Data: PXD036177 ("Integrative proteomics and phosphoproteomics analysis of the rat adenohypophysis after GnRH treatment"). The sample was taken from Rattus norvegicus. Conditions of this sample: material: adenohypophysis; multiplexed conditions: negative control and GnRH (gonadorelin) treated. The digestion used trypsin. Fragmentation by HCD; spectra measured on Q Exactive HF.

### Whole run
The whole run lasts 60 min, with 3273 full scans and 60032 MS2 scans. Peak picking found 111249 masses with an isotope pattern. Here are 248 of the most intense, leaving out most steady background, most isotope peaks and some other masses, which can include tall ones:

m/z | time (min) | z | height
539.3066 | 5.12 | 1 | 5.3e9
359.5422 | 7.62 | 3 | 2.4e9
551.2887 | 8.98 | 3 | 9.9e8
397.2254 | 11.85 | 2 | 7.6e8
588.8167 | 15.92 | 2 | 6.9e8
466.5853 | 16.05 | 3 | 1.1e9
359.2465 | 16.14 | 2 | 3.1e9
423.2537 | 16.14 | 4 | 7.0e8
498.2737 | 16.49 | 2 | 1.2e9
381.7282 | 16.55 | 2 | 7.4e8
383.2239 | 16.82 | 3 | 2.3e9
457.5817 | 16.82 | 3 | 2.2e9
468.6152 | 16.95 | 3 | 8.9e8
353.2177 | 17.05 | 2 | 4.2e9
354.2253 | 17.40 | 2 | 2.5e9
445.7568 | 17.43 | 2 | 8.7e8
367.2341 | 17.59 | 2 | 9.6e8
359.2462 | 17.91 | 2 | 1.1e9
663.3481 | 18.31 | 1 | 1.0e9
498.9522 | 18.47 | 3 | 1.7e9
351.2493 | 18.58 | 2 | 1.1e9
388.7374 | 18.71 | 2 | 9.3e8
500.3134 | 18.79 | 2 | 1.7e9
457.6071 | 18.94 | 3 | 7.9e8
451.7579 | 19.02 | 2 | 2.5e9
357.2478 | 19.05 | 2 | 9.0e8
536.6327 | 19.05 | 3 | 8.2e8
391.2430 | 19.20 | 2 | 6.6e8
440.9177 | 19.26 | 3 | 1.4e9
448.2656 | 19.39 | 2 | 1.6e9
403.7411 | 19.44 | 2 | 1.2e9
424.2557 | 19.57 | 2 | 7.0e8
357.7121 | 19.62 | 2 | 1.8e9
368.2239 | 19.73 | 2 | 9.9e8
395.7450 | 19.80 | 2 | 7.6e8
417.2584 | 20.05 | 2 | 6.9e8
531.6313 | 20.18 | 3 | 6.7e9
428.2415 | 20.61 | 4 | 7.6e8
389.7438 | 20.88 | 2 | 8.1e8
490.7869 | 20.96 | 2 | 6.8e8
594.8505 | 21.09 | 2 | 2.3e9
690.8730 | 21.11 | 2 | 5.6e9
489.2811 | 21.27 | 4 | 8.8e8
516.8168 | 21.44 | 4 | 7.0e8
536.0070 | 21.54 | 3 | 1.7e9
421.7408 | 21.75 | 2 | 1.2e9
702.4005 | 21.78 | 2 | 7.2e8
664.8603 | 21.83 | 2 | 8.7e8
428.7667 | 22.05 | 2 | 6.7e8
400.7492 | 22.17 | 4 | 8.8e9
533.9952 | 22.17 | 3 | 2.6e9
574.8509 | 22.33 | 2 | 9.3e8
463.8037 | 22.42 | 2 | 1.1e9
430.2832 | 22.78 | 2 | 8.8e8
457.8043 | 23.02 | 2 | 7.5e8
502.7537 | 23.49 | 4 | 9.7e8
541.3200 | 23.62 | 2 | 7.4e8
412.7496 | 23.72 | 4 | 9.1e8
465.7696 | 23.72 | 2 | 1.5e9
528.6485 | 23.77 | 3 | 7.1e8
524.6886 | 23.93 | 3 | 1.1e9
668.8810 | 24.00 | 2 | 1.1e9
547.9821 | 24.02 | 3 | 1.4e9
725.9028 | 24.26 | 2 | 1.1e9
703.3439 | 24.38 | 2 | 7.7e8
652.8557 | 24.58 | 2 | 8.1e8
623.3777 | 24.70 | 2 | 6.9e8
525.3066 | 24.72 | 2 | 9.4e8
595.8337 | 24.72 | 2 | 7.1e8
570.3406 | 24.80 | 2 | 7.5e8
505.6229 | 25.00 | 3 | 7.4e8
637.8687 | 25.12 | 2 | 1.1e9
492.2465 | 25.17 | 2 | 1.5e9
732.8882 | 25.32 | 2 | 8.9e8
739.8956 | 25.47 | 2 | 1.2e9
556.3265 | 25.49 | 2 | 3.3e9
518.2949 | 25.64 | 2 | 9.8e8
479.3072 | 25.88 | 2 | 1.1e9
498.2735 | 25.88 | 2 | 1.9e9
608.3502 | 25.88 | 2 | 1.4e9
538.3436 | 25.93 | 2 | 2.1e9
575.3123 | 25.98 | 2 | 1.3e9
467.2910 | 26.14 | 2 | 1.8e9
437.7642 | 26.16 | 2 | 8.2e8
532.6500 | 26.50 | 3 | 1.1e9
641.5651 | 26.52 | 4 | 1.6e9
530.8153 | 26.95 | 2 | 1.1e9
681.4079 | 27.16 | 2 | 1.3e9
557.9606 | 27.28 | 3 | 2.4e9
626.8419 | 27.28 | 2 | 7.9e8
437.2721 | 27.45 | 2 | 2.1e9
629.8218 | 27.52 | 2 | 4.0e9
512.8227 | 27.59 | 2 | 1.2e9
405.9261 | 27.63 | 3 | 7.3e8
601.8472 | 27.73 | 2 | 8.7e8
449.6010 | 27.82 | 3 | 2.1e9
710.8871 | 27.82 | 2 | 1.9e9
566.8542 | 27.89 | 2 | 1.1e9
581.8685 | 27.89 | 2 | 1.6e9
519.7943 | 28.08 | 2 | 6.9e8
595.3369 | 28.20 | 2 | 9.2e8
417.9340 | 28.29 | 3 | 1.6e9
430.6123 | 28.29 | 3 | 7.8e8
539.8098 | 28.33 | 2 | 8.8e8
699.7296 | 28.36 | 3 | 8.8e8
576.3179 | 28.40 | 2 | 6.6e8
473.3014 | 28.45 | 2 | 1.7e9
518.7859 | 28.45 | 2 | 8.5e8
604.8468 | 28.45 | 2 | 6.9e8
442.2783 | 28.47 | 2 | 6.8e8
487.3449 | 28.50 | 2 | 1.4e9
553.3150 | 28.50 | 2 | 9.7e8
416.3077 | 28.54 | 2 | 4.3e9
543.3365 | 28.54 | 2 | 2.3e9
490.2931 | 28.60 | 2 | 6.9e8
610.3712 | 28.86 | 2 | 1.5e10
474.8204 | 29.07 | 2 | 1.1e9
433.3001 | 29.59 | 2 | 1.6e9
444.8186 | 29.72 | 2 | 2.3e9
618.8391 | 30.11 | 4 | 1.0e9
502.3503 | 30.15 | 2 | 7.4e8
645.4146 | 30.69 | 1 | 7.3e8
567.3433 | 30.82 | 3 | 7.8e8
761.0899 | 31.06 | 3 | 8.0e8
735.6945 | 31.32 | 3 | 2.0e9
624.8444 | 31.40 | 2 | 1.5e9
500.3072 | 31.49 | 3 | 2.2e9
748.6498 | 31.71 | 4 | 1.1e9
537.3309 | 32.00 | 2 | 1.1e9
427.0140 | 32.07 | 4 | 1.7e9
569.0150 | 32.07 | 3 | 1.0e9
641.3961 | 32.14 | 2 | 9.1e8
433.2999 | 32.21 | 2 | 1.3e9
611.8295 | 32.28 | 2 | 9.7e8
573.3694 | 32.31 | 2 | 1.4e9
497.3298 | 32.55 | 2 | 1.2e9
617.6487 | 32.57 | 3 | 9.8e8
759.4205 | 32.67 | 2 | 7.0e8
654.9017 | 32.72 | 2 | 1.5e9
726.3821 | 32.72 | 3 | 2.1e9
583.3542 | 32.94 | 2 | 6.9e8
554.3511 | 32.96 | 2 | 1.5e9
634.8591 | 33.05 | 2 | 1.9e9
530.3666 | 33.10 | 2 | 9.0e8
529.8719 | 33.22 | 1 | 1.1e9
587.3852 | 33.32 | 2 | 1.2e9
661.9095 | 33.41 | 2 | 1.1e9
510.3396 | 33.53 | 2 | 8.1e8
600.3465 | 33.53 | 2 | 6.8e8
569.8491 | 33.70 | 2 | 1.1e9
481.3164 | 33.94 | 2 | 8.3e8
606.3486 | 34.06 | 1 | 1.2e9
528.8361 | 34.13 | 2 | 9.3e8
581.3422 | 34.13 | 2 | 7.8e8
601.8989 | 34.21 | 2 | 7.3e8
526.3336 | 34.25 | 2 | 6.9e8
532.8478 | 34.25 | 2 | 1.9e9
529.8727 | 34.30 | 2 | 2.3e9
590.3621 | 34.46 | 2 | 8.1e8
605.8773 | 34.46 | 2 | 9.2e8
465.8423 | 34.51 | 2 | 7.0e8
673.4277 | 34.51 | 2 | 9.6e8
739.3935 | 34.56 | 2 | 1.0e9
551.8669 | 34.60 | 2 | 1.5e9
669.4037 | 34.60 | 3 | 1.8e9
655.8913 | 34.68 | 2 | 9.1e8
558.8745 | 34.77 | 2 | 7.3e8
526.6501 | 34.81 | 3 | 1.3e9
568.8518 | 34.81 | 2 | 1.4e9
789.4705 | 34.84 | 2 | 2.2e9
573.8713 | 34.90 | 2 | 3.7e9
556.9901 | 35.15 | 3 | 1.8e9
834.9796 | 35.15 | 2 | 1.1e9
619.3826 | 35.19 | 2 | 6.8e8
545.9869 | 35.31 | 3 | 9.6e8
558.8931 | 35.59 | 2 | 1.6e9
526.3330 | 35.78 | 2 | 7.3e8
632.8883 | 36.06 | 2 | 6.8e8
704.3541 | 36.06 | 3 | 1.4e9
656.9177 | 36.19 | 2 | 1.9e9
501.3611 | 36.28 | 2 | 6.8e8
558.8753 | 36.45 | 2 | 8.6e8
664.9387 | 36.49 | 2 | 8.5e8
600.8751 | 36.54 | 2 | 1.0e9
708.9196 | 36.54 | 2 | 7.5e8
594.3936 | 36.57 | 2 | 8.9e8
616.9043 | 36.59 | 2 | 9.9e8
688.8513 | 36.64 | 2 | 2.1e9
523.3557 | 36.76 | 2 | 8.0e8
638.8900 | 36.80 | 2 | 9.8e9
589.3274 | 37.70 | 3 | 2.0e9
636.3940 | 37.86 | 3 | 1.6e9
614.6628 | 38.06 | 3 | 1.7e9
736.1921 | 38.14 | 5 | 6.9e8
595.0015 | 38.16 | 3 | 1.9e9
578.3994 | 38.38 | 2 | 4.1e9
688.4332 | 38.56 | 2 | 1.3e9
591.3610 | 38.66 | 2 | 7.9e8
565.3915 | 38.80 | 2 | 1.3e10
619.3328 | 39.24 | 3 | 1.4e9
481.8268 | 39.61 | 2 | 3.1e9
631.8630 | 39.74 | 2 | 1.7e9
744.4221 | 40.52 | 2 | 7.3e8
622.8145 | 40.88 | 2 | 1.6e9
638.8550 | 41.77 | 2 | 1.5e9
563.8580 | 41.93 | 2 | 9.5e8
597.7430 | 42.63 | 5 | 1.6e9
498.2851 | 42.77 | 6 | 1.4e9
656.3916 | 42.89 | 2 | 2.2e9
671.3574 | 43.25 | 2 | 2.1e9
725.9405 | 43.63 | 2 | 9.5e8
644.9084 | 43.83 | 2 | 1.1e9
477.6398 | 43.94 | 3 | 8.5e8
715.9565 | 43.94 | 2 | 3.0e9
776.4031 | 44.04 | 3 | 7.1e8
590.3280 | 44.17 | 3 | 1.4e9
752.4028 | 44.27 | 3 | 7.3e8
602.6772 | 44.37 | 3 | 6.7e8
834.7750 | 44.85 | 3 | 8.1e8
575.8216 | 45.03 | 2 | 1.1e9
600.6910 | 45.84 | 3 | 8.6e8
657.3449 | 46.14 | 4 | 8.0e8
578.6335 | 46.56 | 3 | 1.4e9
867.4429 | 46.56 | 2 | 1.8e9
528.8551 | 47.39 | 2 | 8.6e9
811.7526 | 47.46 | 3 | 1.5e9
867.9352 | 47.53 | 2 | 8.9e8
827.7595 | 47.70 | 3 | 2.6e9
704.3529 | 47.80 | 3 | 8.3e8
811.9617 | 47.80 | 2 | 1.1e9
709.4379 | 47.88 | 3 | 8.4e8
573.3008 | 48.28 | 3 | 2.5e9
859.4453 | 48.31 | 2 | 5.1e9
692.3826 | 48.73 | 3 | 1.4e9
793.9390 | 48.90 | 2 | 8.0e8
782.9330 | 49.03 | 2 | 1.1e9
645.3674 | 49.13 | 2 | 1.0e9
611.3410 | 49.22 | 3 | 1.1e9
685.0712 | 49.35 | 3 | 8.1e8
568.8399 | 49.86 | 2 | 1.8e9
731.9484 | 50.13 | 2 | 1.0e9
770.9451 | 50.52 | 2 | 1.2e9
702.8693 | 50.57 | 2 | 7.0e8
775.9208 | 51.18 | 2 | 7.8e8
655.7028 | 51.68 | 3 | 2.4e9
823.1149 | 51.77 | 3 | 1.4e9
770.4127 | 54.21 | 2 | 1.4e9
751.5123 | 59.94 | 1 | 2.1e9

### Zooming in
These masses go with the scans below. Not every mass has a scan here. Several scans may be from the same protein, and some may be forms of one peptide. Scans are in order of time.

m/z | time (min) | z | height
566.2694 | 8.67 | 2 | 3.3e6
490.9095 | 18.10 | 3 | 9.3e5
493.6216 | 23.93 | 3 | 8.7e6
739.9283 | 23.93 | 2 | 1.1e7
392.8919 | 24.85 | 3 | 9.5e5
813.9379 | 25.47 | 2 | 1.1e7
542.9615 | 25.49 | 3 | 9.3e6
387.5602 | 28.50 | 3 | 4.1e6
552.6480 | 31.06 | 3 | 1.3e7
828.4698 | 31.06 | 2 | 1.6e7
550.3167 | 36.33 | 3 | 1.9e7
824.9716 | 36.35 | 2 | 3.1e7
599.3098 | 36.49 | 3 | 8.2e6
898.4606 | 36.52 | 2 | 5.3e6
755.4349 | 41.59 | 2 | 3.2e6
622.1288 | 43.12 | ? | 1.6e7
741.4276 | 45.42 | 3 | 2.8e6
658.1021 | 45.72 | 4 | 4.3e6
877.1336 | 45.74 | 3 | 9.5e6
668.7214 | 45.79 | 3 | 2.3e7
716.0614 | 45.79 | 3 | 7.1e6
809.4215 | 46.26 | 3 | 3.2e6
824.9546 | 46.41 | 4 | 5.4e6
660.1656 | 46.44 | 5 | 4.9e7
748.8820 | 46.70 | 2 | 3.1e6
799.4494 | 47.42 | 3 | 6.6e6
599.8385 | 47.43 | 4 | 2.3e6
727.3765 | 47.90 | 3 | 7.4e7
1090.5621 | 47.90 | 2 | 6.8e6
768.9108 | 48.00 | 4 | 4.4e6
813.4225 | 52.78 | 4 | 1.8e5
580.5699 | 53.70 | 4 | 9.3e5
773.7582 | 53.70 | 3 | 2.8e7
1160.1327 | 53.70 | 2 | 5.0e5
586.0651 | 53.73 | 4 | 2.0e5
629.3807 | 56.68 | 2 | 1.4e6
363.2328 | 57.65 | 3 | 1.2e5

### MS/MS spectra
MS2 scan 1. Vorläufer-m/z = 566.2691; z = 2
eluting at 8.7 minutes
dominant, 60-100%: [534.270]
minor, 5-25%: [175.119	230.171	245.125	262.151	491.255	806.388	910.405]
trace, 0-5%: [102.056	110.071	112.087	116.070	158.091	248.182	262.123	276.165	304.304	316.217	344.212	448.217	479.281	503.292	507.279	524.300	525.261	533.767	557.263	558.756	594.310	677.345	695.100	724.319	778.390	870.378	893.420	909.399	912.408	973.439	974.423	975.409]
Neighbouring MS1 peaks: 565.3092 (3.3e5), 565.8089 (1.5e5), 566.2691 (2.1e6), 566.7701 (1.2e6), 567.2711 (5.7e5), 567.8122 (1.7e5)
Best candidate: [TMT6plex]-NYSM[Oxidation]ESR [0.98]
Source protein: Tetratricopeptide repeat domain 39A (Ttc39a, F7F7D5)
Peak identities: imm(E) (102.056), imm(R-NH3) (112.087), y1-NH3 (158.091), y1 (175.119), tag ion (230.171), y2-NH3 (245.125), y2 (262.151), a1 (316.217), b1 (344.212), a2 (479.281), b2 (507.279), parent-CH4SO 2+ (534.270), parent-H2O 2+ (557.263), b3 (594.310), b4-CH4SO (677.345), b4-NH3 (724.319), b5-CH4SO (806.388), b5 (870.378), b6-CH4SO (893.420)

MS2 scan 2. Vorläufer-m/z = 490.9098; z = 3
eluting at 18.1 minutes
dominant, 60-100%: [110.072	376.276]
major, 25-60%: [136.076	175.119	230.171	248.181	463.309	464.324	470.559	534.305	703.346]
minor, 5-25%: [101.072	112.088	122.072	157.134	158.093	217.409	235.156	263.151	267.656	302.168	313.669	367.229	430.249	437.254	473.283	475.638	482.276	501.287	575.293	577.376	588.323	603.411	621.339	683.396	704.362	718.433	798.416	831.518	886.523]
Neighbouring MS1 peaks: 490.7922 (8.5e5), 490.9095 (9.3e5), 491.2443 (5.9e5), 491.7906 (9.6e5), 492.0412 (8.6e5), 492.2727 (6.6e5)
Best candidate: [TMT6plex]-EAASDM[Oxidation]SPYVR [0.99]
Source protein: AP-3 complex subunit beta (Ap3b2, A0ABK0LE23)
Peak identities: imm(R-NH3) (112.088), imm(Y) (136.076), y1-NH3 (158.093), y1 (175.119), tag ion (230.171), y4 2+ (267.656), y5-H2O 2+ (302.168), b2 (430.249), y3 (437.254), b3 (501.287), y4 (534.305), b4 (588.323), y5 (621.339), b5 (703.346)

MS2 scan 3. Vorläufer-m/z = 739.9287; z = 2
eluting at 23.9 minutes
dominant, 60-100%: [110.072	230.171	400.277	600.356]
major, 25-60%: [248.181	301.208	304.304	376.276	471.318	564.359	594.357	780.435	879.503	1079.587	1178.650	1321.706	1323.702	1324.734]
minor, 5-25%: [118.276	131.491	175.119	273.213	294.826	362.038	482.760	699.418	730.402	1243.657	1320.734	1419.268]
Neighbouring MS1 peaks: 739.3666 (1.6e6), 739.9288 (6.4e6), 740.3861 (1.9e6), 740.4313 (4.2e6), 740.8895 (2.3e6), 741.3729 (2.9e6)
Best candidate: [TMT6plex]-AVAEVSESTK[TMT6plex] [0.99]
Source protein: Rab GTPase-binding effector protein 2 (Rabep2, Q62835)
Peak identities: tag ion (230.171), a1 (273.213), b1 (301.208), y1 (376.276), b2 (400.277), b3 (471.318), y3 (564.359), b4 (600.356), b5 (699.418), y5 (780.435), y6 (879.503), y8 (1079.587), y9 (1178.650)

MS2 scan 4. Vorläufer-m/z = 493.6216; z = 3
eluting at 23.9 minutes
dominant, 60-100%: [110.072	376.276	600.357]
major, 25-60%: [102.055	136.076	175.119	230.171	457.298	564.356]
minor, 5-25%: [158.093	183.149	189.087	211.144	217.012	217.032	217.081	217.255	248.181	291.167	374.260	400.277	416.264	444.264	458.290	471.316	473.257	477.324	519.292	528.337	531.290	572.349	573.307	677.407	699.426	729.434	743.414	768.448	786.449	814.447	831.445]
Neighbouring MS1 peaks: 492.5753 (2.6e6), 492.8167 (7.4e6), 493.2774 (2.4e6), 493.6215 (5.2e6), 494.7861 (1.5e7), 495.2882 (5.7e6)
Same neutral mass as scan 3, in a different charge state and at about the same time. Recurring here: that scan's b2, b3, b4, b5, y1 and y3.
Best candidate: [TMT6plex]-AVAEVSESTK[TMT6plex] [0.99]
Source protein: Rab GTPase-binding effector protein 2 (Rabep2, Q62835)
Peak identities: imm(E) (102.055), tag ion (230.171), y1 (376.276), b2 (400.277), b3 (471.316), y2 (477.324), y8-H2O 2+ (531.290), y3 (564.356), b4 (600.357), b5 (699.426), b6-H2O (768.448), b6 (786.449)

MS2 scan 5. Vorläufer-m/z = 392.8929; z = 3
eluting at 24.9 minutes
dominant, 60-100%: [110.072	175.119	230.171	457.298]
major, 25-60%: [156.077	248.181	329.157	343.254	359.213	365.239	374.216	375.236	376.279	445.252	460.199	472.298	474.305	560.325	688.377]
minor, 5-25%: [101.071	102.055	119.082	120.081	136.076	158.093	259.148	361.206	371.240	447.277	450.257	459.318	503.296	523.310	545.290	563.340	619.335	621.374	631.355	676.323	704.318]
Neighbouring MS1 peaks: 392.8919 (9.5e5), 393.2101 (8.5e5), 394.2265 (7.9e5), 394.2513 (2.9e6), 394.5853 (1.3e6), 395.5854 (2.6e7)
Best candidate: [TMT6plex]-EIM[Oxidation]IAAQR [0.99]
Source protein: Cytochrome c oxidase subunit 5B, mitochondrial (Cox5b, P12075)
Peak identities: imm(Q) (101.071), imm(E) (102.055), y1-NH3 (158.093), y1 (175.119), tag ion (230.171), b1 (359.213), y3 (374.216), y4 (445.252), b2 (472.298), b3 (619.335)

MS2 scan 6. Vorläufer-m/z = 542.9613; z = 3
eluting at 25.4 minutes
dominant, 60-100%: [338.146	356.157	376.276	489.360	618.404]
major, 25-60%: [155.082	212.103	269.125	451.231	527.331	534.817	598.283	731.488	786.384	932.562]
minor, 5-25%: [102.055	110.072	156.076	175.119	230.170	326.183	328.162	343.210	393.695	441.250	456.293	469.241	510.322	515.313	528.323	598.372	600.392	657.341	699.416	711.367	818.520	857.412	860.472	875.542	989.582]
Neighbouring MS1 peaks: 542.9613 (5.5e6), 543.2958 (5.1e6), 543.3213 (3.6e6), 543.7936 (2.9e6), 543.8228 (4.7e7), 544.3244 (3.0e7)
Best candidate: [TMT6plex]-GPGSEEAATAALPAR [0.90]
Source protein: AP-3 complex subunit beta (Ap3b2, A0ABK0LE23)
Peak identities: imm(E) (102.055), y1 (175.119), tag ion (230.170), y3-NH3 (326.183), y3 (343.210), y4 (456.293), y5 (527.331), y6 (598.372), b5 (657.341), y7 (699.416), b6 (786.384)

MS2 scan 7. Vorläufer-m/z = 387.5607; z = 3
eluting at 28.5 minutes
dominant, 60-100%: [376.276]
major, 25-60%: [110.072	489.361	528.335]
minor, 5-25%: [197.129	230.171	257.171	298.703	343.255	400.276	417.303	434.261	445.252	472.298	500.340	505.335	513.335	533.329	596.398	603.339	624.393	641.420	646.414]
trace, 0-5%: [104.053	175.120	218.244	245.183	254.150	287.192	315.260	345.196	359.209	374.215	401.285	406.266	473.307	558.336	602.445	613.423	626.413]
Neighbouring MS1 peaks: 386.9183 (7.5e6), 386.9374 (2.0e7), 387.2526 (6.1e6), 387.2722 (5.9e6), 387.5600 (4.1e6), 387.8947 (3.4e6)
Against scan 5, the neutral mass is about 16.00 Da lighter. Recurring here: that scan's b1, b2, y1, y3 and y4. Shifted by that mass: scan 5's b3 to 603.339.
Best candidate: [TMT6plex]-EIMIAAQR [0.90]
Source protein: Cytochrome c oxidase subunit 5B, mitochondrial (Cox5b, P12075)
Peak identities: imm(M) (104.053), y1 (175.120), tag ion (230.171), y6 2+ (345.196), b1 (359.209), y3 (374.215), y4 (445.252), b2 (472.298), y5 (558.336), b3 (603.339)

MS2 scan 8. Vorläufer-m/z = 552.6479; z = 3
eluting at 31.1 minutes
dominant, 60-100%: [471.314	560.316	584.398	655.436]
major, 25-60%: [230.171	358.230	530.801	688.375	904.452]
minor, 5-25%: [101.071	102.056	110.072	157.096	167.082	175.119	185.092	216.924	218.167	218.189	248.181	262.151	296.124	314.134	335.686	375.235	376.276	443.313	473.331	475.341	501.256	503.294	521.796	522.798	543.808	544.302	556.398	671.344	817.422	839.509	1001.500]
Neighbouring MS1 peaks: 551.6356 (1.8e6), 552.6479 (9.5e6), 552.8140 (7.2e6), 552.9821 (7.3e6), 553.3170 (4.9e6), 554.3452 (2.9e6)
Best candidate: [TMT6plex]-QLIAPSEQGGALSR [0.99]
Source protein: AP-3 complex subunit beta (Ap3b2, A0ABK0LE23)
Peak identities: imm(Q) (101.071), imm(E) (102.056), int. PS-CO (157.096), int. PS-H2O (167.082), y1 (175.119), int. PS (185.092), tag ion (230.171), y2 (262.151), int. PSE-H2O (296.124), int. PSE (314.134), y7-H2O 2+ (335.686), b1 (358.230), y3 (375.235), b2 (471.314), y10 2+ (501.256), y5 (503.294), a3 (556.398), y6 (560.316), b3 (584.398), b4 (655.436), y7-NH3 (671.344), y7 (688.375), y8 (817.422), y9 (904.452), y10 (1001.500)

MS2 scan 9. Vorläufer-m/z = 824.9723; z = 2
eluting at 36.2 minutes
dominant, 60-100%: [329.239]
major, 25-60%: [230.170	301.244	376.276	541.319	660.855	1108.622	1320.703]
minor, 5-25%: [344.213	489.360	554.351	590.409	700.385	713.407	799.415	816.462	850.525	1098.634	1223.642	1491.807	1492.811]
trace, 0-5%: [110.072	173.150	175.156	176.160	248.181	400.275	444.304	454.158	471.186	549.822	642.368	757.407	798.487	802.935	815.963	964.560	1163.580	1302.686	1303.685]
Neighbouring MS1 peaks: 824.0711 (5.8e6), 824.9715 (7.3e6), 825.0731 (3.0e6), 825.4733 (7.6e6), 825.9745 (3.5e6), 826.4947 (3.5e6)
Best candidate: [TMT6plex]-VPN[Deamidated]GSNPYTLK[TMT6plex] [0.99]
Source protein: Heterogeneous nuclear ribonucleoprotein L-like (Hnrnpll, A0ABK0M262)
Peak identities: tag ion (230.170), a1 (301.244), b1 (329.239), y1 (376.276), int. PN[Deamidated]GSN (471.186), y2 (489.360), b3 (541.319), y3 (590.409), y10 2+ (660.855), b6 (799.415), parent-H2O 2+ (815.963), parent-NH3 2+ (816.462), y5 (850.525), y6 (964.560), y8 (1108.622), y9 (1223.642), y10-H2O (1302.686), y10-NH3 (1303.685), y10 (1320.703)

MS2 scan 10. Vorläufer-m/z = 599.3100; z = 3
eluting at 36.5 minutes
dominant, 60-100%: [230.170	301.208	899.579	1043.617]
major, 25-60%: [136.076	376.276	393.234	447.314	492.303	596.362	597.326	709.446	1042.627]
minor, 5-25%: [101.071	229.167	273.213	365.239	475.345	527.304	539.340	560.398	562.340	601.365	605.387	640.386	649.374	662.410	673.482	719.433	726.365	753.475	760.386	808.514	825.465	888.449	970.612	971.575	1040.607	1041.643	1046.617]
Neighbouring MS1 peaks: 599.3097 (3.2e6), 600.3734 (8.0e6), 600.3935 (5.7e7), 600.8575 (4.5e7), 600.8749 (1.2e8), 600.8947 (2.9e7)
Best candidate: [TMT6plex]-GFYYQQMSDAK[TMT6plex] [0.99]
Source protein: Solute carrier family 7, member 14 (Slc7a14, D3ZSU3)
Peak identities: imm(Q) (101.071), imm(Y) (136.076), tag ion (230.170), y1 (376.276), y2 (447.314), y3 (562.340), b3 (597.326), y4 (649.374), b4 (760.386), b5 (888.449)

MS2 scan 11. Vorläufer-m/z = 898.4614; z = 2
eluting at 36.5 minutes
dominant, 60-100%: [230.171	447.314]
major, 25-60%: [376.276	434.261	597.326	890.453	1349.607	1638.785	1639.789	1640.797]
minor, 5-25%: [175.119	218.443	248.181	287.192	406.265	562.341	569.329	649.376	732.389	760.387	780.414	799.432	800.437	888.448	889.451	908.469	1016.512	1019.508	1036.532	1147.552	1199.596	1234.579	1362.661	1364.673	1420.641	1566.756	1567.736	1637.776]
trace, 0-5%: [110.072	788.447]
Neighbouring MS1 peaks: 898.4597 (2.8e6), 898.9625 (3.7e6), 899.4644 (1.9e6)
Same neutral mass as scan 10, in a different charge state and at about the same time. Recurring here: scan 10's b3, b4, b5, y1, y2, y3 and y4.
Best candidate: [TMT6plex]-GFYYQQMSDAK[TMT6plex] [0.99]
Source protein: Solute carrier family 7, member 14 (Slc7a14, D3ZSU3)
Peak identities: tag ion (230.171), b1 (287.192), y1 (376.276), a2 (406.265), b2 (434.261), y2 (447.314), y3 (562.341), a3 (569.329), b3 (597.326), y4 (649.376), a4 (732.389), b4 (760.387), y5 (780.414), b5 (888.448), parent-H2O 2+ (889.451), y6 (908.469), b6 (1016.512), y7-NH3 (1019.508), y7 (1036.532), b7 (1147.552), y8 (1199.596), b8 (1234.579), b9 (1349.607), y9 (1362.661), b10 (1420.641)

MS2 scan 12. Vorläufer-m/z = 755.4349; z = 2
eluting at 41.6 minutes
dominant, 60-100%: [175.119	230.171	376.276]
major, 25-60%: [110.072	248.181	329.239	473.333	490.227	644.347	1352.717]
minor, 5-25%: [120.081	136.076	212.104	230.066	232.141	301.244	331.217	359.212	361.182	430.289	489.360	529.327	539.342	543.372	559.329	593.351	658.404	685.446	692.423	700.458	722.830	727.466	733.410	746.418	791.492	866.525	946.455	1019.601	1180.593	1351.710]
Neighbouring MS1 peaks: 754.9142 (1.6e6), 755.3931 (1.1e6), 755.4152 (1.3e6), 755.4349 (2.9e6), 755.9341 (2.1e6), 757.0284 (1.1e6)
Best candidate: [TMT6plex]-EGIDETFIK[TMT6plex] [0.99]
Source protein: HEAT repeat-containing protein 1 (Heatr1, M0R3U0)
Peak identities: imm(F) (120.081), tag ion (230.171), a1 (331.217), b1 (359.212), y1 (376.276), y2 (489.360), b4 (644.347), y5 (866.525)
Likely co-fragmented peptide: [TMT6plex]-VTYVVLDEADR [z=2] - y1 (175.119), y3 (361.182), b2 (430.289), y4 (490.227), b3 (593.351), b4 (692.423), b5 (791.492), b7 (1019.601), y10 (1180.593)

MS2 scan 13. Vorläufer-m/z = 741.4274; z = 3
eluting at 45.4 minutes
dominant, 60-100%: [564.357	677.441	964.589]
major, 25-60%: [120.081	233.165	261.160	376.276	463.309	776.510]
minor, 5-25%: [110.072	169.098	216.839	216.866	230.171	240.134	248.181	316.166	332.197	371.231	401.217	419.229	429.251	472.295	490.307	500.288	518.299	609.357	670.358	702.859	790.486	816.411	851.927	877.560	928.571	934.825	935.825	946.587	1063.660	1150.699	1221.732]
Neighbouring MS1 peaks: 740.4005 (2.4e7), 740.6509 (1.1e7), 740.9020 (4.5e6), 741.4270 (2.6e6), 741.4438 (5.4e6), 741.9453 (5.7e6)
Best candidate: [TMT6plex]-ELHPGMPTVQITALEK[TMT6plex] [0.65]; something else [0.35]
Source protein: HEAT repeat-containing protein 1 (Heatr1, M0R3U0), if the peptide is right
Peak identities: imm(H) (110.072), tag ion (230.171), y1 (376.276), b2 (472.295), b3 (609.357), y5 (790.486)

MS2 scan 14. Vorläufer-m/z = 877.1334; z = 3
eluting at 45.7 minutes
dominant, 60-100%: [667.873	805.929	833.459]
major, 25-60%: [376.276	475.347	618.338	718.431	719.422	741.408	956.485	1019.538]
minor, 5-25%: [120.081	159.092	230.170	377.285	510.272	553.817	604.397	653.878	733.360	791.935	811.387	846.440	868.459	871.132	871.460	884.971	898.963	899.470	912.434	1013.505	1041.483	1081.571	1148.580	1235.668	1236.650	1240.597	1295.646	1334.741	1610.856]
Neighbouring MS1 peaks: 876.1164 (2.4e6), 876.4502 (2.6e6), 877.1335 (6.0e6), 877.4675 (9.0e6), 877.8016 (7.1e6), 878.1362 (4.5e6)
Best candidate: [TMT6plex]-FK[TMT6plex]NEEEVFEWN[Deamidated]NEVK[TMT6plex] [0.90]; [TMT6plex]-FK[TMT6plex]NEEEVFEWNN[Deamidated]EVK[TMT6plex] [0.05]
Source protein: Alpha-aminoadipic semialdehyde dehydrogenase (Aldh7a1, Q64057)
Peak identities (best match): imm(F) (120.081), imm(W) (159.092), tag ion (230.170), y1 (376.276), y2 (475.347), y6 2+ (510.272), b5 2+ (553.817), b6 2+ (618.338), b7 2+ (667.873), y4 (718.431), b8 2+ (741.408), b9 2+ (805.929), y5 (833.459), parent-H2O 3+ (871.132), parent-NH3 3+ (871.460), b10 2+ (898.963), b10 2+ isotope (899.470), b11 2+ (956.485), b12 2+ (1013.505), y6 (1019.538), y7 (1148.580), b6 (1235.668), y8 (1295.646), b7 (1334.741), b9 (1610.856)

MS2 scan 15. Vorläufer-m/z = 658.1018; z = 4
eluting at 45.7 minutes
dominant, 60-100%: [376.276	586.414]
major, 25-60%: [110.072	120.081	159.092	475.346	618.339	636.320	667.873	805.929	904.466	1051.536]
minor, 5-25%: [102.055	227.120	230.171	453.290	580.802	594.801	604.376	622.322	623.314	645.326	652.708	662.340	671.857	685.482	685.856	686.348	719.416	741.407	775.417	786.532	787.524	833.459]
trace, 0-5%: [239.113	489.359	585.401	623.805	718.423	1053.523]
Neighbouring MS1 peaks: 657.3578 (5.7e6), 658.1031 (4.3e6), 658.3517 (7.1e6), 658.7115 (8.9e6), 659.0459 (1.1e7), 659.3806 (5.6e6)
Same neutral mass as scan 14, in a different charge state and at about the same time. A modification may sit on another residue here, which would move the fragments between the two sites. The peaks in common include that scan's b6 2+, b7 2+, b8 2+, b9 2+, y1, y2 and y5.
Best candidate: [TMT6plex]-FK[TMT6plex]NEEEVFEWNN[Deamidated]EVK[TMT6plex] [0.70]; [TMT6plex]-FK[TMT6plex]NEEEVFEWN[Deamidated]NEVK[TMT6plex] [0.25]
Source protein: Alpha-aminoadipic semialdehyde dehydrogenase (Aldh7a1, Q64057)
Peak identities (best match): imm(E) (102.055), imm(F) (120.081), imm(W) (159.092), tag ion (230.171), y1 (376.276), y2 (475.346), b6 2+ (618.339), b7 2+ (667.873), y4 (719.416), b8 2+ (741.407), b9 2+ (805.929), y5 (833.459)

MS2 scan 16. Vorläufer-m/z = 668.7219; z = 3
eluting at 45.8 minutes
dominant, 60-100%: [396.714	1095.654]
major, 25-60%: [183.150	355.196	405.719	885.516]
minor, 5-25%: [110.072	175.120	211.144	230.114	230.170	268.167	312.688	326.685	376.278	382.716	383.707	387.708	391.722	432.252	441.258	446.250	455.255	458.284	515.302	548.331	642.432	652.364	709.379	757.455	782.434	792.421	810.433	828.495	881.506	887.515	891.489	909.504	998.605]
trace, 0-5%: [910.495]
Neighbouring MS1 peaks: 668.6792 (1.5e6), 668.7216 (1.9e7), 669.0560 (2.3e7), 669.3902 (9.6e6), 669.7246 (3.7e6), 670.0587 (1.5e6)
Best candidate: [TMT6plex]-LDGHGTVPLGADQILLR [0.99]
Source protein: Phospholipid-transporting ATPase (Atp8a1, A6JDA0)
Peak identities: imm(H) (110.072), y1 (175.120), int. PL-CO (183.150), int. PL (211.144), tag ion (230.170), int. PLG (268.167), b4 2+ (326.685), b5 2+ (355.196), b6-H2O 2+ (396.714), b6 2+ (405.719), b7-H2O 2+ (446.250), b7 2+ (455.255), b2 (458.284), b3 (515.302), y10 2+ (548.331), y5 (642.432), b4 (652.364), b5 (709.379), y6 (757.455), a6 (782.434), b6-H2O (792.421), b6 (810.433), y7 (828.495), a7 (881.506), y8 (885.516), b7-H2O (891.489), b7 (909.504), y9 (998.605), y10 (1095.654)

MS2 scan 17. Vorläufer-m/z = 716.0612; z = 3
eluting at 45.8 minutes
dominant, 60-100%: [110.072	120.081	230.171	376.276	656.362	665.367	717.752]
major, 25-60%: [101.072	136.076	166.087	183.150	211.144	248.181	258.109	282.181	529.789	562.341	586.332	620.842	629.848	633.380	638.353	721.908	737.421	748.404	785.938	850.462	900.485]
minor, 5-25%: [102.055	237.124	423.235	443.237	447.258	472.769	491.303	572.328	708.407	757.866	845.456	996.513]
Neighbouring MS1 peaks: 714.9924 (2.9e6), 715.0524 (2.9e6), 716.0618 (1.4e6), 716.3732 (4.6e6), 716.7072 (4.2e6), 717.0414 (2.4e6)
Best candidate: [TMT6plex]-HGNLGHVNISAIQEPLAF [0.99]
Source protein: Conserved oligomeric Golgi complex subunit 8 (Cog8, A6IYY8)
Peak identities: imm(Q) (101.072), imm(E) (102.055), imm(H) (110.072), imm(F) (120.081), y1 (166.087), int. PL-CO (183.150), int. PL (211.144), tag ion (230.171), y2 (237.124), int. QE (258.109), int. PLA (282.181), b6 2+ (423.235), y4 (447.258), b7 2+ (472.769), b8 2+ (529.789), b9 2+ (586.332), b10-H2O 2+ (620.842), b10 2+ (629.848), b11-H2O 2+ (656.362), b11 2+ (665.367), b5 (708.407), b12 2+ (721.908), y14 2+ (748.404), b13 2+ (785.938), b6 (845.456), b14 2+ (850.462)

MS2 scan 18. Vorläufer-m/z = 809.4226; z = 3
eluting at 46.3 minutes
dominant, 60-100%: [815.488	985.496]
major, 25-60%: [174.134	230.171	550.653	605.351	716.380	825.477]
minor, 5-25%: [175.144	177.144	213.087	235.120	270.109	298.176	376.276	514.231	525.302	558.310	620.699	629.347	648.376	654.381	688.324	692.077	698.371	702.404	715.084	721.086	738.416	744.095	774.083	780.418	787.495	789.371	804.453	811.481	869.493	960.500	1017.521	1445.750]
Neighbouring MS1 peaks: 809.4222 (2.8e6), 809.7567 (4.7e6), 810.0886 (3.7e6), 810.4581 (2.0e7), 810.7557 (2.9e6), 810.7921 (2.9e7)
Best candidate: [TMT6plex]-QEAASPFGPDLVPVTPASEER [0.90]
Source protein: HSPB1-associated protein 1 (Hspbap1, Q5BKC6)
Peak identities: tag ion (230.171), int. GPD (270.109), int. PVT (298.176), int. PFGPD (514.231), b3 (558.310), b4 (629.347), y6 (688.324), b5-H2O (698.371), b5 (716.380), y7 (789.371), b7 (960.500), y9 (985.496), b8 (1017.521)

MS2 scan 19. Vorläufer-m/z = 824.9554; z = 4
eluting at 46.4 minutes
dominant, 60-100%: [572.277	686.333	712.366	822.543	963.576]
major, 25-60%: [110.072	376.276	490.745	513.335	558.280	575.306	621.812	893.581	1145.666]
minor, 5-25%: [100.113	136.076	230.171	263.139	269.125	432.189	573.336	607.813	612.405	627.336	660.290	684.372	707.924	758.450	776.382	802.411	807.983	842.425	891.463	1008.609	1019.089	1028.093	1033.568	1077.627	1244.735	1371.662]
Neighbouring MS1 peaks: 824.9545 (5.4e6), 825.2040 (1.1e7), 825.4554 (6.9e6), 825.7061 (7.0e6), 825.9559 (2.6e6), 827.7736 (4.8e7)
Best candidate: [TMT6plex]-VMDHPGNYVEPTIVTGLVHDAPIVHK[TMT6plex] [0.99]
Source protein: Alpha-aminoadipic semialdehyde dehydrogenase (Aldh7a1, Q64057)
Peak identities: imm(H) (110.072), imm(Y) (136.076), tag ion (230.171), int. YV (263.139), int. PGN (269.125), y1 (376.276), int. PGNY (432.189), b7 2+ (490.745), y2 (513.335), b8 2+ (572.277), y8 2+ (573.336), b3 (575.306), y3 (612.405), b9 2+ (621.812), a4 (684.372), b10 2+ (686.333), y11 2+ (707.924), b4 (712.366), y12 2+ (758.450), b12-H2O 2+ (776.382), y13 2+ (807.983), y5 (822.543), b14 2+ (891.463), y6 (893.581), y16 2+ (963.576), y7 (1008.609), y17-H2O 2+ (1019.089), y17 2+ (1028.093), y18 2+ (1077.627), y8 (1145.666), y9 (1244.735), b10 (1371.662)

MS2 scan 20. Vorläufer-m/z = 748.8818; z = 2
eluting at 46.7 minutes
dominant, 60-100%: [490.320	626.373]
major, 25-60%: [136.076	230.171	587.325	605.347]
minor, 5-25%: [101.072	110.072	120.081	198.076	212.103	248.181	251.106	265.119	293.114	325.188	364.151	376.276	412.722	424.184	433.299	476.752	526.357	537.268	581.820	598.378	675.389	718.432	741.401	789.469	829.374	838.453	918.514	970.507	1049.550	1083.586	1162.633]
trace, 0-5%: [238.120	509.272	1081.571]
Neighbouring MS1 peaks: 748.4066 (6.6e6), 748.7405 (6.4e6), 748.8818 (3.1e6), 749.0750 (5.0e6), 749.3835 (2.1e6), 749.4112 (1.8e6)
Best candidate: [TMT6plex]-EIDPGTQLYTM [0.75]; something else [0.25]
Source protein: CD166 antigen (Alcam, O35112), if the peptide is right
Peak identities: imm(Q) (101.072), imm(Y) (136.076), tag ion (230.171), y2 (251.106), b3 (587.325), b5 (741.401), b7 (970.507), b8 (1083.586)

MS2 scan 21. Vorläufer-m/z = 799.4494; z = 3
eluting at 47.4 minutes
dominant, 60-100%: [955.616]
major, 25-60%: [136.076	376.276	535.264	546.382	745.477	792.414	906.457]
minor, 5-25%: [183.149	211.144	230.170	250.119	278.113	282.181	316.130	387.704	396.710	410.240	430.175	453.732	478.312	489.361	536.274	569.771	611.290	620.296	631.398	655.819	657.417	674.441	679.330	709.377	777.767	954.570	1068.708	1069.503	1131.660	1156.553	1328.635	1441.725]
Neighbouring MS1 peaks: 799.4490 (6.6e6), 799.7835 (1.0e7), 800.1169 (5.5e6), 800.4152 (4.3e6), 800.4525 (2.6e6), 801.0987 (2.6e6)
Best candidate: [TMT6plex]-STC[Carbamidomethyl]TINYSTALPLAQGIK[TMT6plex] [0.99]
Source protein: Alpha-aminoadipic semialdehyde dehydrogenase (Aldh7a1, Q64057)
Peak identities: imm(Y) (136.076), int. LP-CO (183.149), int. LP (211.144), tag ion (230.170), int. NY-CO (250.119), int. NY (278.113), int. ALP (282.181), y1 (376.276), int. PLAQ (410.240), y7 2+ (478.312), y2 (489.361), y3 (546.382), y4-NH3 (657.417), y4 (674.441), b4 (679.330), y5 (745.477), b5 (792.414), b6 (906.457), y7 (955.616), y8 (1068.708), b8 (1156.553), b10 (1328.635), b11 (1441.725)

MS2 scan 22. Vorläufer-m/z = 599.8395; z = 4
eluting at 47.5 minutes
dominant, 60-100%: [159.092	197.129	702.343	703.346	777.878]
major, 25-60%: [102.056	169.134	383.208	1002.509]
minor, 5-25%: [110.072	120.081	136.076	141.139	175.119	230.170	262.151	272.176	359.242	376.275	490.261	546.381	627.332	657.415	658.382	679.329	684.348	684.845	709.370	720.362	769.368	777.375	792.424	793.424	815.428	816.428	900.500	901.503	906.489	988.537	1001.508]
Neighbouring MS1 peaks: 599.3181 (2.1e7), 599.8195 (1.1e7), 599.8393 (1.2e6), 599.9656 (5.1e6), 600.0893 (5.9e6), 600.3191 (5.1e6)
Same neutral mass as scan 21, at another charge and at about the same time. Shared peaks include that scan's b4, b5, y1 and y3.
Best candidate: [TMT6plex]-STC[Carbamidomethyl]TINYSTALPLAQGIK[TMT6plex] [0.60]; something else [0.40]
Source protein: Alpha-aminoadipic semialdehyde dehydrogenase (Aldh7a1, Q64057), if the peptide is right
Peak identities: imm(Y) (136.076), tag ion (230.170), y1 (376.275), y3 (546.381), y4-NH3 (657.415), b4 (679.329), b5 (792.424), b5 isotope (793.424), y15-NH3 2+ (901.503)

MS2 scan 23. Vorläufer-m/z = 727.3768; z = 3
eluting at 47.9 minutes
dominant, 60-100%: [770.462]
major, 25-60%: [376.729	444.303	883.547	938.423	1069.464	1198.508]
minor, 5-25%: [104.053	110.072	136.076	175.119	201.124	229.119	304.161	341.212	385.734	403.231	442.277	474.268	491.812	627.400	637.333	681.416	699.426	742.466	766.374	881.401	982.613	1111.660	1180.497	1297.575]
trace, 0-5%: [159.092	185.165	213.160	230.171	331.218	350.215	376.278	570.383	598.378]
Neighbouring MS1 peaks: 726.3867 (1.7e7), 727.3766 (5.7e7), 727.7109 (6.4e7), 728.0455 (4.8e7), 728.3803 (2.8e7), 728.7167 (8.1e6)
Best candidate: [TMT6plex]-TIPGTALVEMGDEYAVER [0.99]
Source protein: Heterogeneous nuclear ribonucleoprotein L-like (Hnrnpll, A0ABK0M262)
Peak identities: imm(M) (104.053), imm(Y) (136.076), y1 (175.119), int. LV-CO (185.165), int. VE-CO (201.124), int. LV (213.160), int. VE (229.119), tag ion (230.171), y2 (304.161), b1 (331.218), y3 (403.231), b2 (444.303), y4 (474.268), a4 (570.383), b4 (598.378), y5 (637.333), b5-H2O (681.416), b5 (699.426), a6 (742.466), y6 (766.374), b6 (770.462), y7 (881.401), b7 (883.547), y8 (938.423), b8 (982.613), y9 (1069.464), b9 (1111.660), y10-H2O (1180.497), y10 (1198.508), y11 (1297.575)

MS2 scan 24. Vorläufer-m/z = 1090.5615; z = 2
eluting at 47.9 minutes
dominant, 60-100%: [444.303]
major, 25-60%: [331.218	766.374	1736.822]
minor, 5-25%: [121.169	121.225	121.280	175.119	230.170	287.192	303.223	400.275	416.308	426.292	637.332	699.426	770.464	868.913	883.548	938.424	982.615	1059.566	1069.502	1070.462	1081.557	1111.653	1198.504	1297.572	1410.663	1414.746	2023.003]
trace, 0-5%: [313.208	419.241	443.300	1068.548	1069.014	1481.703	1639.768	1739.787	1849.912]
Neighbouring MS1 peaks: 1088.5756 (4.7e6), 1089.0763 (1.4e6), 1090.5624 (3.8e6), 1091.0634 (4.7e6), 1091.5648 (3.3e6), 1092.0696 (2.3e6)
Same neutral mass as scan 23, at another charge and at about the same time. The peaks in common include scan 23's b8, b9, y1, y5, y6, y8, y10 and y11.
Best candidate: [TMT6plex]-TIPGTALVEMGDEYAVER [0.99]
Source protein: Heterogeneous nuclear ribonucleoprotein L-like (Hnrnpll, A0ABK0M262)
Peak identities: y1 (175.119), tag ion (230.170), a1 (303.223), b1 (331.218), a2 (416.308), b2-H2O (426.292), b2 (444.303), y5 (637.332), b5 (699.426), y6 (766.374), b6 (770.464), y16 2+ (868.913), b7 (883.548), y8 (938.424), b8 (982.615), parent-H2O 2+ (1081.557), b9 (1111.653), y10 (1198.504), y11 (1297.572), y12 (1410.663), b12 (1414.746), y13 (1481.703), y15 (1639.768), y16 (1736.822), y17 (1849.912)

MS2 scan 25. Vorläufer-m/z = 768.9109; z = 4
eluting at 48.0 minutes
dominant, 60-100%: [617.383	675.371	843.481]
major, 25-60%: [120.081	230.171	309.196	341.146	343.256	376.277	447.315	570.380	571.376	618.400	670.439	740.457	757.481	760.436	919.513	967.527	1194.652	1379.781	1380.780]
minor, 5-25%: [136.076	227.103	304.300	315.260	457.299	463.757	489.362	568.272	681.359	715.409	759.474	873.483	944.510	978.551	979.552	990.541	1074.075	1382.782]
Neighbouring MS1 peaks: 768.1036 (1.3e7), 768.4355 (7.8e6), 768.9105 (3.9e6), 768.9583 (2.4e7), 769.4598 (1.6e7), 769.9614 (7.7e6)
Best candidate: [TMT6plex]-AVGSMPTAGSAGSVPENLNLFPEPGSK[TMT6plex] [0.90]
Source protein: Smap2 protein (Smap2, B1WBX6)
Peak identities: imm(F) (120.081), tag ion (230.171), y4 2+ (309.196), int. PEN (341.146), y1 (376.277), b3 (457.299), int. PENLN (568.272), y4 (617.383), b5 (675.371), int. PENLNL (681.359), y6 (843.481), b8 (944.510), y7 (990.541)
Likely co-fragmented peptide: [TMT6plex]-INISFDELK[TMT6plex] [z=2] - y2 (489.362), b3 (570.380), y3 (618.400), b6 (919.513), y6 (967.527), y8 (1194.652)

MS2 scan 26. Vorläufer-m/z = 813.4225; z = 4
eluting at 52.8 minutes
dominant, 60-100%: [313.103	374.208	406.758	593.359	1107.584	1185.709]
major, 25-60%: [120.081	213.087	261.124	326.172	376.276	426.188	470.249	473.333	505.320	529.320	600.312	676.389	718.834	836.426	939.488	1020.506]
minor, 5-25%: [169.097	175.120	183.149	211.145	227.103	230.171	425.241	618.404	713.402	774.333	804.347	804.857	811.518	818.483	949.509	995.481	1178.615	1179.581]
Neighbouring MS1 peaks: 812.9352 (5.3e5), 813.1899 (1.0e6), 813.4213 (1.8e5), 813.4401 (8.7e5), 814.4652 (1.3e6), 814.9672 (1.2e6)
Best candidate: [TMT6plex]-EAVFC[Carbamidomethyl]LDDQELVPDLVAPAPELPAEQR [0.90]
Source protein: Conserved oligomeric Golgi complex subunit 8 (Cog8, A6IYY8)
Peak identities: imm(F) (120.081), y1 (175.120), tag ion (230.171), int. PDL (326.172), int. LVPD (425.241), y8 2+ (470.249), b3 (529.320), y5 (600.312), b4 (676.389), y6 (713.402), b5 (836.426), y8 (939.488), b6 (949.509), y10 (1107.584), y11 (1178.615)

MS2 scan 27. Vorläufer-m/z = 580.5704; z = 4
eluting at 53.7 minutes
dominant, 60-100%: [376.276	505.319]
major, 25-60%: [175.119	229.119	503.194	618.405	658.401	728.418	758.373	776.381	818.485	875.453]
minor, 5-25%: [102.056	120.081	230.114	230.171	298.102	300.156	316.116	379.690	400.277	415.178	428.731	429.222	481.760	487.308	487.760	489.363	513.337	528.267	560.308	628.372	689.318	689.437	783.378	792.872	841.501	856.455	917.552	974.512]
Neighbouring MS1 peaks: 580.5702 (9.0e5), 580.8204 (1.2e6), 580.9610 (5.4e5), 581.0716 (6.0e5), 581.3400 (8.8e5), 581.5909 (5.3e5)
Best candidate: [TMT6plex]-GLC[Carbamidomethyl]ESVVEADLVEALEK[TMT6plex] [0.99]
Source protein: Heterogeneous nuclear ribonucleoprotein L-like (Hnrnpll, A0ABK0M262)
Peak identities: imm(E) (102.056), int. VE (229.119), tag ion (230.171), int. EAD-H2O (298.102), int. VEA (300.156), int. EAD (316.116), y1 (376.276), b2 (400.277), y2-H2O (487.308), y2 (505.319), b3 (560.308), y3 (618.405), y4 (689.437), b5-H2O (758.373), b5 (776.381), y5 (818.485), b6 (875.453), y6 (917.552), b7 (974.512)

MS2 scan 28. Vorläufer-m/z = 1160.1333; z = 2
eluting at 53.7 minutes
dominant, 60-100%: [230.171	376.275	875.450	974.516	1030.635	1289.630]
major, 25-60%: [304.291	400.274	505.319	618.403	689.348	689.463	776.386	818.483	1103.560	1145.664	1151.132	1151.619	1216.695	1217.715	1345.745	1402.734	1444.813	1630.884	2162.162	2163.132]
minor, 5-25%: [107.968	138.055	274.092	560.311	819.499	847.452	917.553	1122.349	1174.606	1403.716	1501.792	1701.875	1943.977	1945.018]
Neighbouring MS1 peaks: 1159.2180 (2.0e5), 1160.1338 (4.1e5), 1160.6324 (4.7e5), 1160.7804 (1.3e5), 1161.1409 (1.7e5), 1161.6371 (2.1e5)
Same neutral mass as scan 27, in a different charge state and at about the same time. Recurring here: scan 27's b5, b6, b7, y1, y2, y3, y5 and y6.
Best candidate: [TMT6plex]-GLC[Carbamidomethyl]ESVVEADLVEALEK[TMT6plex] [0.99]
Source protein: Heterogeneous nuclear ribonucleoprotein L-like (Hnrnpll, A0ABK0M262)
Peak identities: tag ion (230.171), y1 (376.275), b2 (400.274), y2 (505.319), b3 (560.311), y3 (618.403), b4 (689.348), b5 (776.386), y5 (818.483), a6 (847.452), b6 (875.450), y6 (917.553), b7 (974.516), y7 (1030.635), b8 (1103.560), y8 (1145.664), parent-H2O 2+ (1151.132), parent-NH3 2+ (1151.619), b9 (1174.606), y9 (1216.695), b10 (1289.630), y10 (1345.745), b11 (1402.734), y11 (1444.813), b12 (1501.792), y13 (1630.884), b14 (1701.875), b16 (1943.977)

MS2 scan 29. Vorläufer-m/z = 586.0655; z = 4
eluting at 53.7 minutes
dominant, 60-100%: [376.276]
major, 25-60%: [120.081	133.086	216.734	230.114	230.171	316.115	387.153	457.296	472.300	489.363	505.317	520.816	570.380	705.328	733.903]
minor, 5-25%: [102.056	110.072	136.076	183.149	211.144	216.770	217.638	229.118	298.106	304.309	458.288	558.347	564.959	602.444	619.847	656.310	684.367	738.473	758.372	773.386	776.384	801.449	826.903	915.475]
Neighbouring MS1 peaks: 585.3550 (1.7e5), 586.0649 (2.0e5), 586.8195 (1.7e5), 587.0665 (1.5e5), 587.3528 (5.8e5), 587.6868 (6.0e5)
Best candidate: [TMT6plex]-GLC[Carbamidomethyl]ESVVEADLVEALEK[TMT6plex] and a sodium ion in place of a proton (+21.982 Da), position not fixed by the fragments [0.40]; something else [0.60]
Source protein: Heterogeneous nuclear ribonucleoprotein L-like (Hnrnpll, A0ABK0M262), if the peptide is right
Peak identities: imm(E) (102.056), tag ion (230.171), y1 (376.276), y2 (505.317), y9 2+ (619.847), y10 2+ (684.367), y11 2+ (733.903), b5-H2O (758.372), b5 (776.384), y5-NH3 (801.449)

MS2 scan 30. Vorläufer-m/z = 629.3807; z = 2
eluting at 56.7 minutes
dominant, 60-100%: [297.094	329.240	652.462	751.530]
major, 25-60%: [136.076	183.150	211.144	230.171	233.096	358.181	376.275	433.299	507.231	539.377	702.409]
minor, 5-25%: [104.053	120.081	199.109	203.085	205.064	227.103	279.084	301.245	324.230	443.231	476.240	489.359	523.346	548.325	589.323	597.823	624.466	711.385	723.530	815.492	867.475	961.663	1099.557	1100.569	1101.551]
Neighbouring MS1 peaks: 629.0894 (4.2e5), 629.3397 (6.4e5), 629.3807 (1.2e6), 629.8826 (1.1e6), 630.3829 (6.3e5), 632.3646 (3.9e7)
Best candidate: [TMT6plex]-VPIIVPIM[Oxidation]M [0.80]; [TMT6plex]-VPIIVPIMM[Oxidation] [0.15]
Source protein: AP-3 complex subunit beta (Ap3b2, A0ABK0LE23)
Peak identities (best match): imm(M) (104.053), int. PI-CO (183.150), int. PI (211.144), tag ion (230.171), y2-CH4SO (233.096), y2-H2O (279.084), y2 (297.094), a1 (301.245), int. PII (324.230), b1 (329.240), int. PIM[Oxidation] (358.181), y4-CH4SO (443.231), y4 (507.231), b3 (539.377), a4 (624.466), b4 (652.462), a5 (723.530), b5 (751.530), b7 (961.663)

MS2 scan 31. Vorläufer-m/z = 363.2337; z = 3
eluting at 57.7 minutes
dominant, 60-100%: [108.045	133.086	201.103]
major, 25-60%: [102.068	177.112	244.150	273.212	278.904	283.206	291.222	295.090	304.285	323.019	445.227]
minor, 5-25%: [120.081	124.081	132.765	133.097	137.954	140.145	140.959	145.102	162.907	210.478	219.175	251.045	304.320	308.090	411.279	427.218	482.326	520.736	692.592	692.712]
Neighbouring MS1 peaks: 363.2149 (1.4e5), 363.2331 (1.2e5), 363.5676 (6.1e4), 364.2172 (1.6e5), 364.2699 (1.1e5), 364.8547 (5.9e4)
Best candidate: [TMT6plex]-AWLRSIL [0.30]; [TMT6plex]-AWLRSLL [0.15]; something else [0.55]
Source protein: Conserved oligomeric Golgi complex subunit 8 (Cog8, A6IYY8), if the peptide is right
Peak identities (best match): a1 (273.212)

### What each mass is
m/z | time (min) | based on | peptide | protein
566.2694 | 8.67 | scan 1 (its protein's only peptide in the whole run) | [TMT6plex]-NYSM[Oxidation]ESR | Ttc39a (rests on one peptide)
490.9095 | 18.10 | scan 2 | [TMT6plex]-EAASDM[Oxidation]SPYVR | Ap3b2
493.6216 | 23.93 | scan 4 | [TMT6plex]-AVAEVSESTK[TMT6plex] | Rabep2
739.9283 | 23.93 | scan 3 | [TMT6plex]-AVAEVSESTK[TMT6plex] | Rabep2
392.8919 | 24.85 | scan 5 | [TMT6plex]-EIM[Oxidation]IAAQR | Cox5b
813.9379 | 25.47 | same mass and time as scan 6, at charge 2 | [TMT6plex]-GPGSEEAATAALPAR | Ap3b2
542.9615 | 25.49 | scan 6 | [TMT6plex]-GPGSEEAATAALPAR | Ap3b2
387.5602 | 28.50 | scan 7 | [TMT6plex]-EIMIAAQR | Cox5b
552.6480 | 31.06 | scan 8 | [TMT6plex]-QLIAPSEQGGALSR | Ap3b2
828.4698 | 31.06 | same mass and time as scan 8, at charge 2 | [TMT6plex]-QLIAPSEQGGALSR | Ap3b2
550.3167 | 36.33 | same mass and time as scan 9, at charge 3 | [TMT6plex]-VPN[Deamidated]GSNPYTLK[TMT6plex] | Hnrnpll
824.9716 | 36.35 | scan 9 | [TMT6plex]-VPN[Deamidated]GSNPYTLK[TMT6plex] | Hnrnpll
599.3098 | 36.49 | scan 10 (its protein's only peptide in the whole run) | [TMT6plex]-GFYYQQMSDAK[TMT6plex] | Slc7a14 (rests on one peptide)
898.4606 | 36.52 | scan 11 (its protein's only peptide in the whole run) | [TMT6plex]-GFYYQQMSDAK[TMT6plex] | Slc7a14 (rests on one peptide)
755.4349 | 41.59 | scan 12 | [TMT6plex]-EGIDETFIK[TMT6plex] | Heatr1
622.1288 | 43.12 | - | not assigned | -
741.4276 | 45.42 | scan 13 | [TMT6plex]-ELHPGMPTVQITALEK[TMT6plex] (uncertain) | Heatr1, if the peptide is right
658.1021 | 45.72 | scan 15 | [TMT6plex]-FK[TMT6plex]NEEEVFEWNN[Deamidated]EVK[TMT6plex] (site uncertain) | Aldh7a1
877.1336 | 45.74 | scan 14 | [TMT6plex]-FK[TMT6plex]NEEEVFEWN[Deamidated]NEVK[TMT6plex] (site uncertain) | Aldh7a1
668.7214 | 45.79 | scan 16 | [TMT6plex]-LDGHGTVPLGADQILLR | Atp8a1
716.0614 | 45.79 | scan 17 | [TMT6plex]-HGNLGHVNISAIQEPLAF | Cog8
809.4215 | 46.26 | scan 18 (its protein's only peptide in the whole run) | [TMT6plex]-QEAASPFGPDLVPVTPASEER | Hspbap1 (rests on one peptide)
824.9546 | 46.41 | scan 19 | [TMT6plex]-VMDHPGNYVEPTIVTGLVHDAPIVHK[TMT6plex] | Aldh7a1
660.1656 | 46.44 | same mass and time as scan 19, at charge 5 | [TMT6plex]-VMDHPGNYVEPTIVTGLVHDAPIVHK[TMT6plex] | Aldh7a1
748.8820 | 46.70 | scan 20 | [TMT6plex]-EIDPGTQLYTM (uncertain) | Alcam, if the peptide is right
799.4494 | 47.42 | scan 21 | [TMT6plex]-STC[Carbamidomethyl]TINYSTALPLAQGIK[TMT6plex] | Aldh7a1
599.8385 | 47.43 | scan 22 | [TMT6plex]-STC[Carbamidomethyl]TINYSTALPLAQGIK[TMT6plex] (uncertain) | Aldh7a1, if the peptide is right
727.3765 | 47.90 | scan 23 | [TMT6plex]-TIPGTALVEMGDEYAVER | Hnrnpll
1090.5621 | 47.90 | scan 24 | [TMT6plex]-TIPGTALVEMGDEYAVER | Hnrnpll
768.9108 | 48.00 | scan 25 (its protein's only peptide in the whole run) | [TMT6plex]-AVGSMPTAGSAGSVPENLNLFPEPGSK[TMT6plex] | Smap2 (rests on one peptide)
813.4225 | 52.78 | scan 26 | [TMT6plex]-EAVFC[Carbamidomethyl]LDDQELVPDLVAPAPELPAEQR | Cog8
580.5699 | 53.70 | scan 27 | [TMT6plex]-GLC[Carbamidomethyl]ESVVEADLVEALEK[TMT6plex] | Hnrnpll
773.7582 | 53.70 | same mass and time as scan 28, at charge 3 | [TMT6plex]-GLC[Carbamidomethyl]ESVVEADLVEALEK[TMT6plex] | Hnrnpll
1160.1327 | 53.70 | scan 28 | [TMT6plex]-GLC[Carbamidomethyl]ESVVEADLVEALEK[TMT6plex] | Hnrnpll
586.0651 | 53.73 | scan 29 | [TMT6plex]-GLC[Carbamidomethyl]ESVVEADLVEALEK[TMT6plex] + a sodium ion in place of a proton (+21.982 Da) (site open) (only a guess) | Hnrnpll, if the peptide is right
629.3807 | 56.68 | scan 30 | [TMT6plex]-VPIIVPIM[Oxidation]M (site uncertain) | Ap3b2
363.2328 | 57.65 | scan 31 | [TMT6plex]-AWLRSIL (only a guess) | Cog8, if the peptide is right

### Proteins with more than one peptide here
- Scans 2, 6, 8 and 30: 4 peptides of AP-3 complex subunit beta (Ap3b2, A0ABK0LE23). These scans cover residues 182-190, 195-205, 322-336 and 627-640 of its 1125 residues.
- Scans 9, 23, 24, 27 and 28: 3 peptides of Heterogeneous nuclear ribonucleoprotein L-like (Hnrnpll, A0ABK0M262). These scans cover residues 131-147, 419-436 and 572-582 of its 591 residues. Scan 29 may belong here too.
- Scans 14, 15, 19 and 21: 3 peptides of Alpha-aminoadipic semialdehyde dehydrogenase (Aldh7a1, Q64057). These scans cover residues 401-426, 438-452 and 520-537 of its 539 residues. Scan 22 may belong here too.
- Scans 17 and 26: 2 peptides of Conserved oligomeric Golgi complex subunit 8 (Cog8, A6IYY8). These scans cover residues 543-560 and 566-592 of its 634 residues. Scan 31 may belong here too.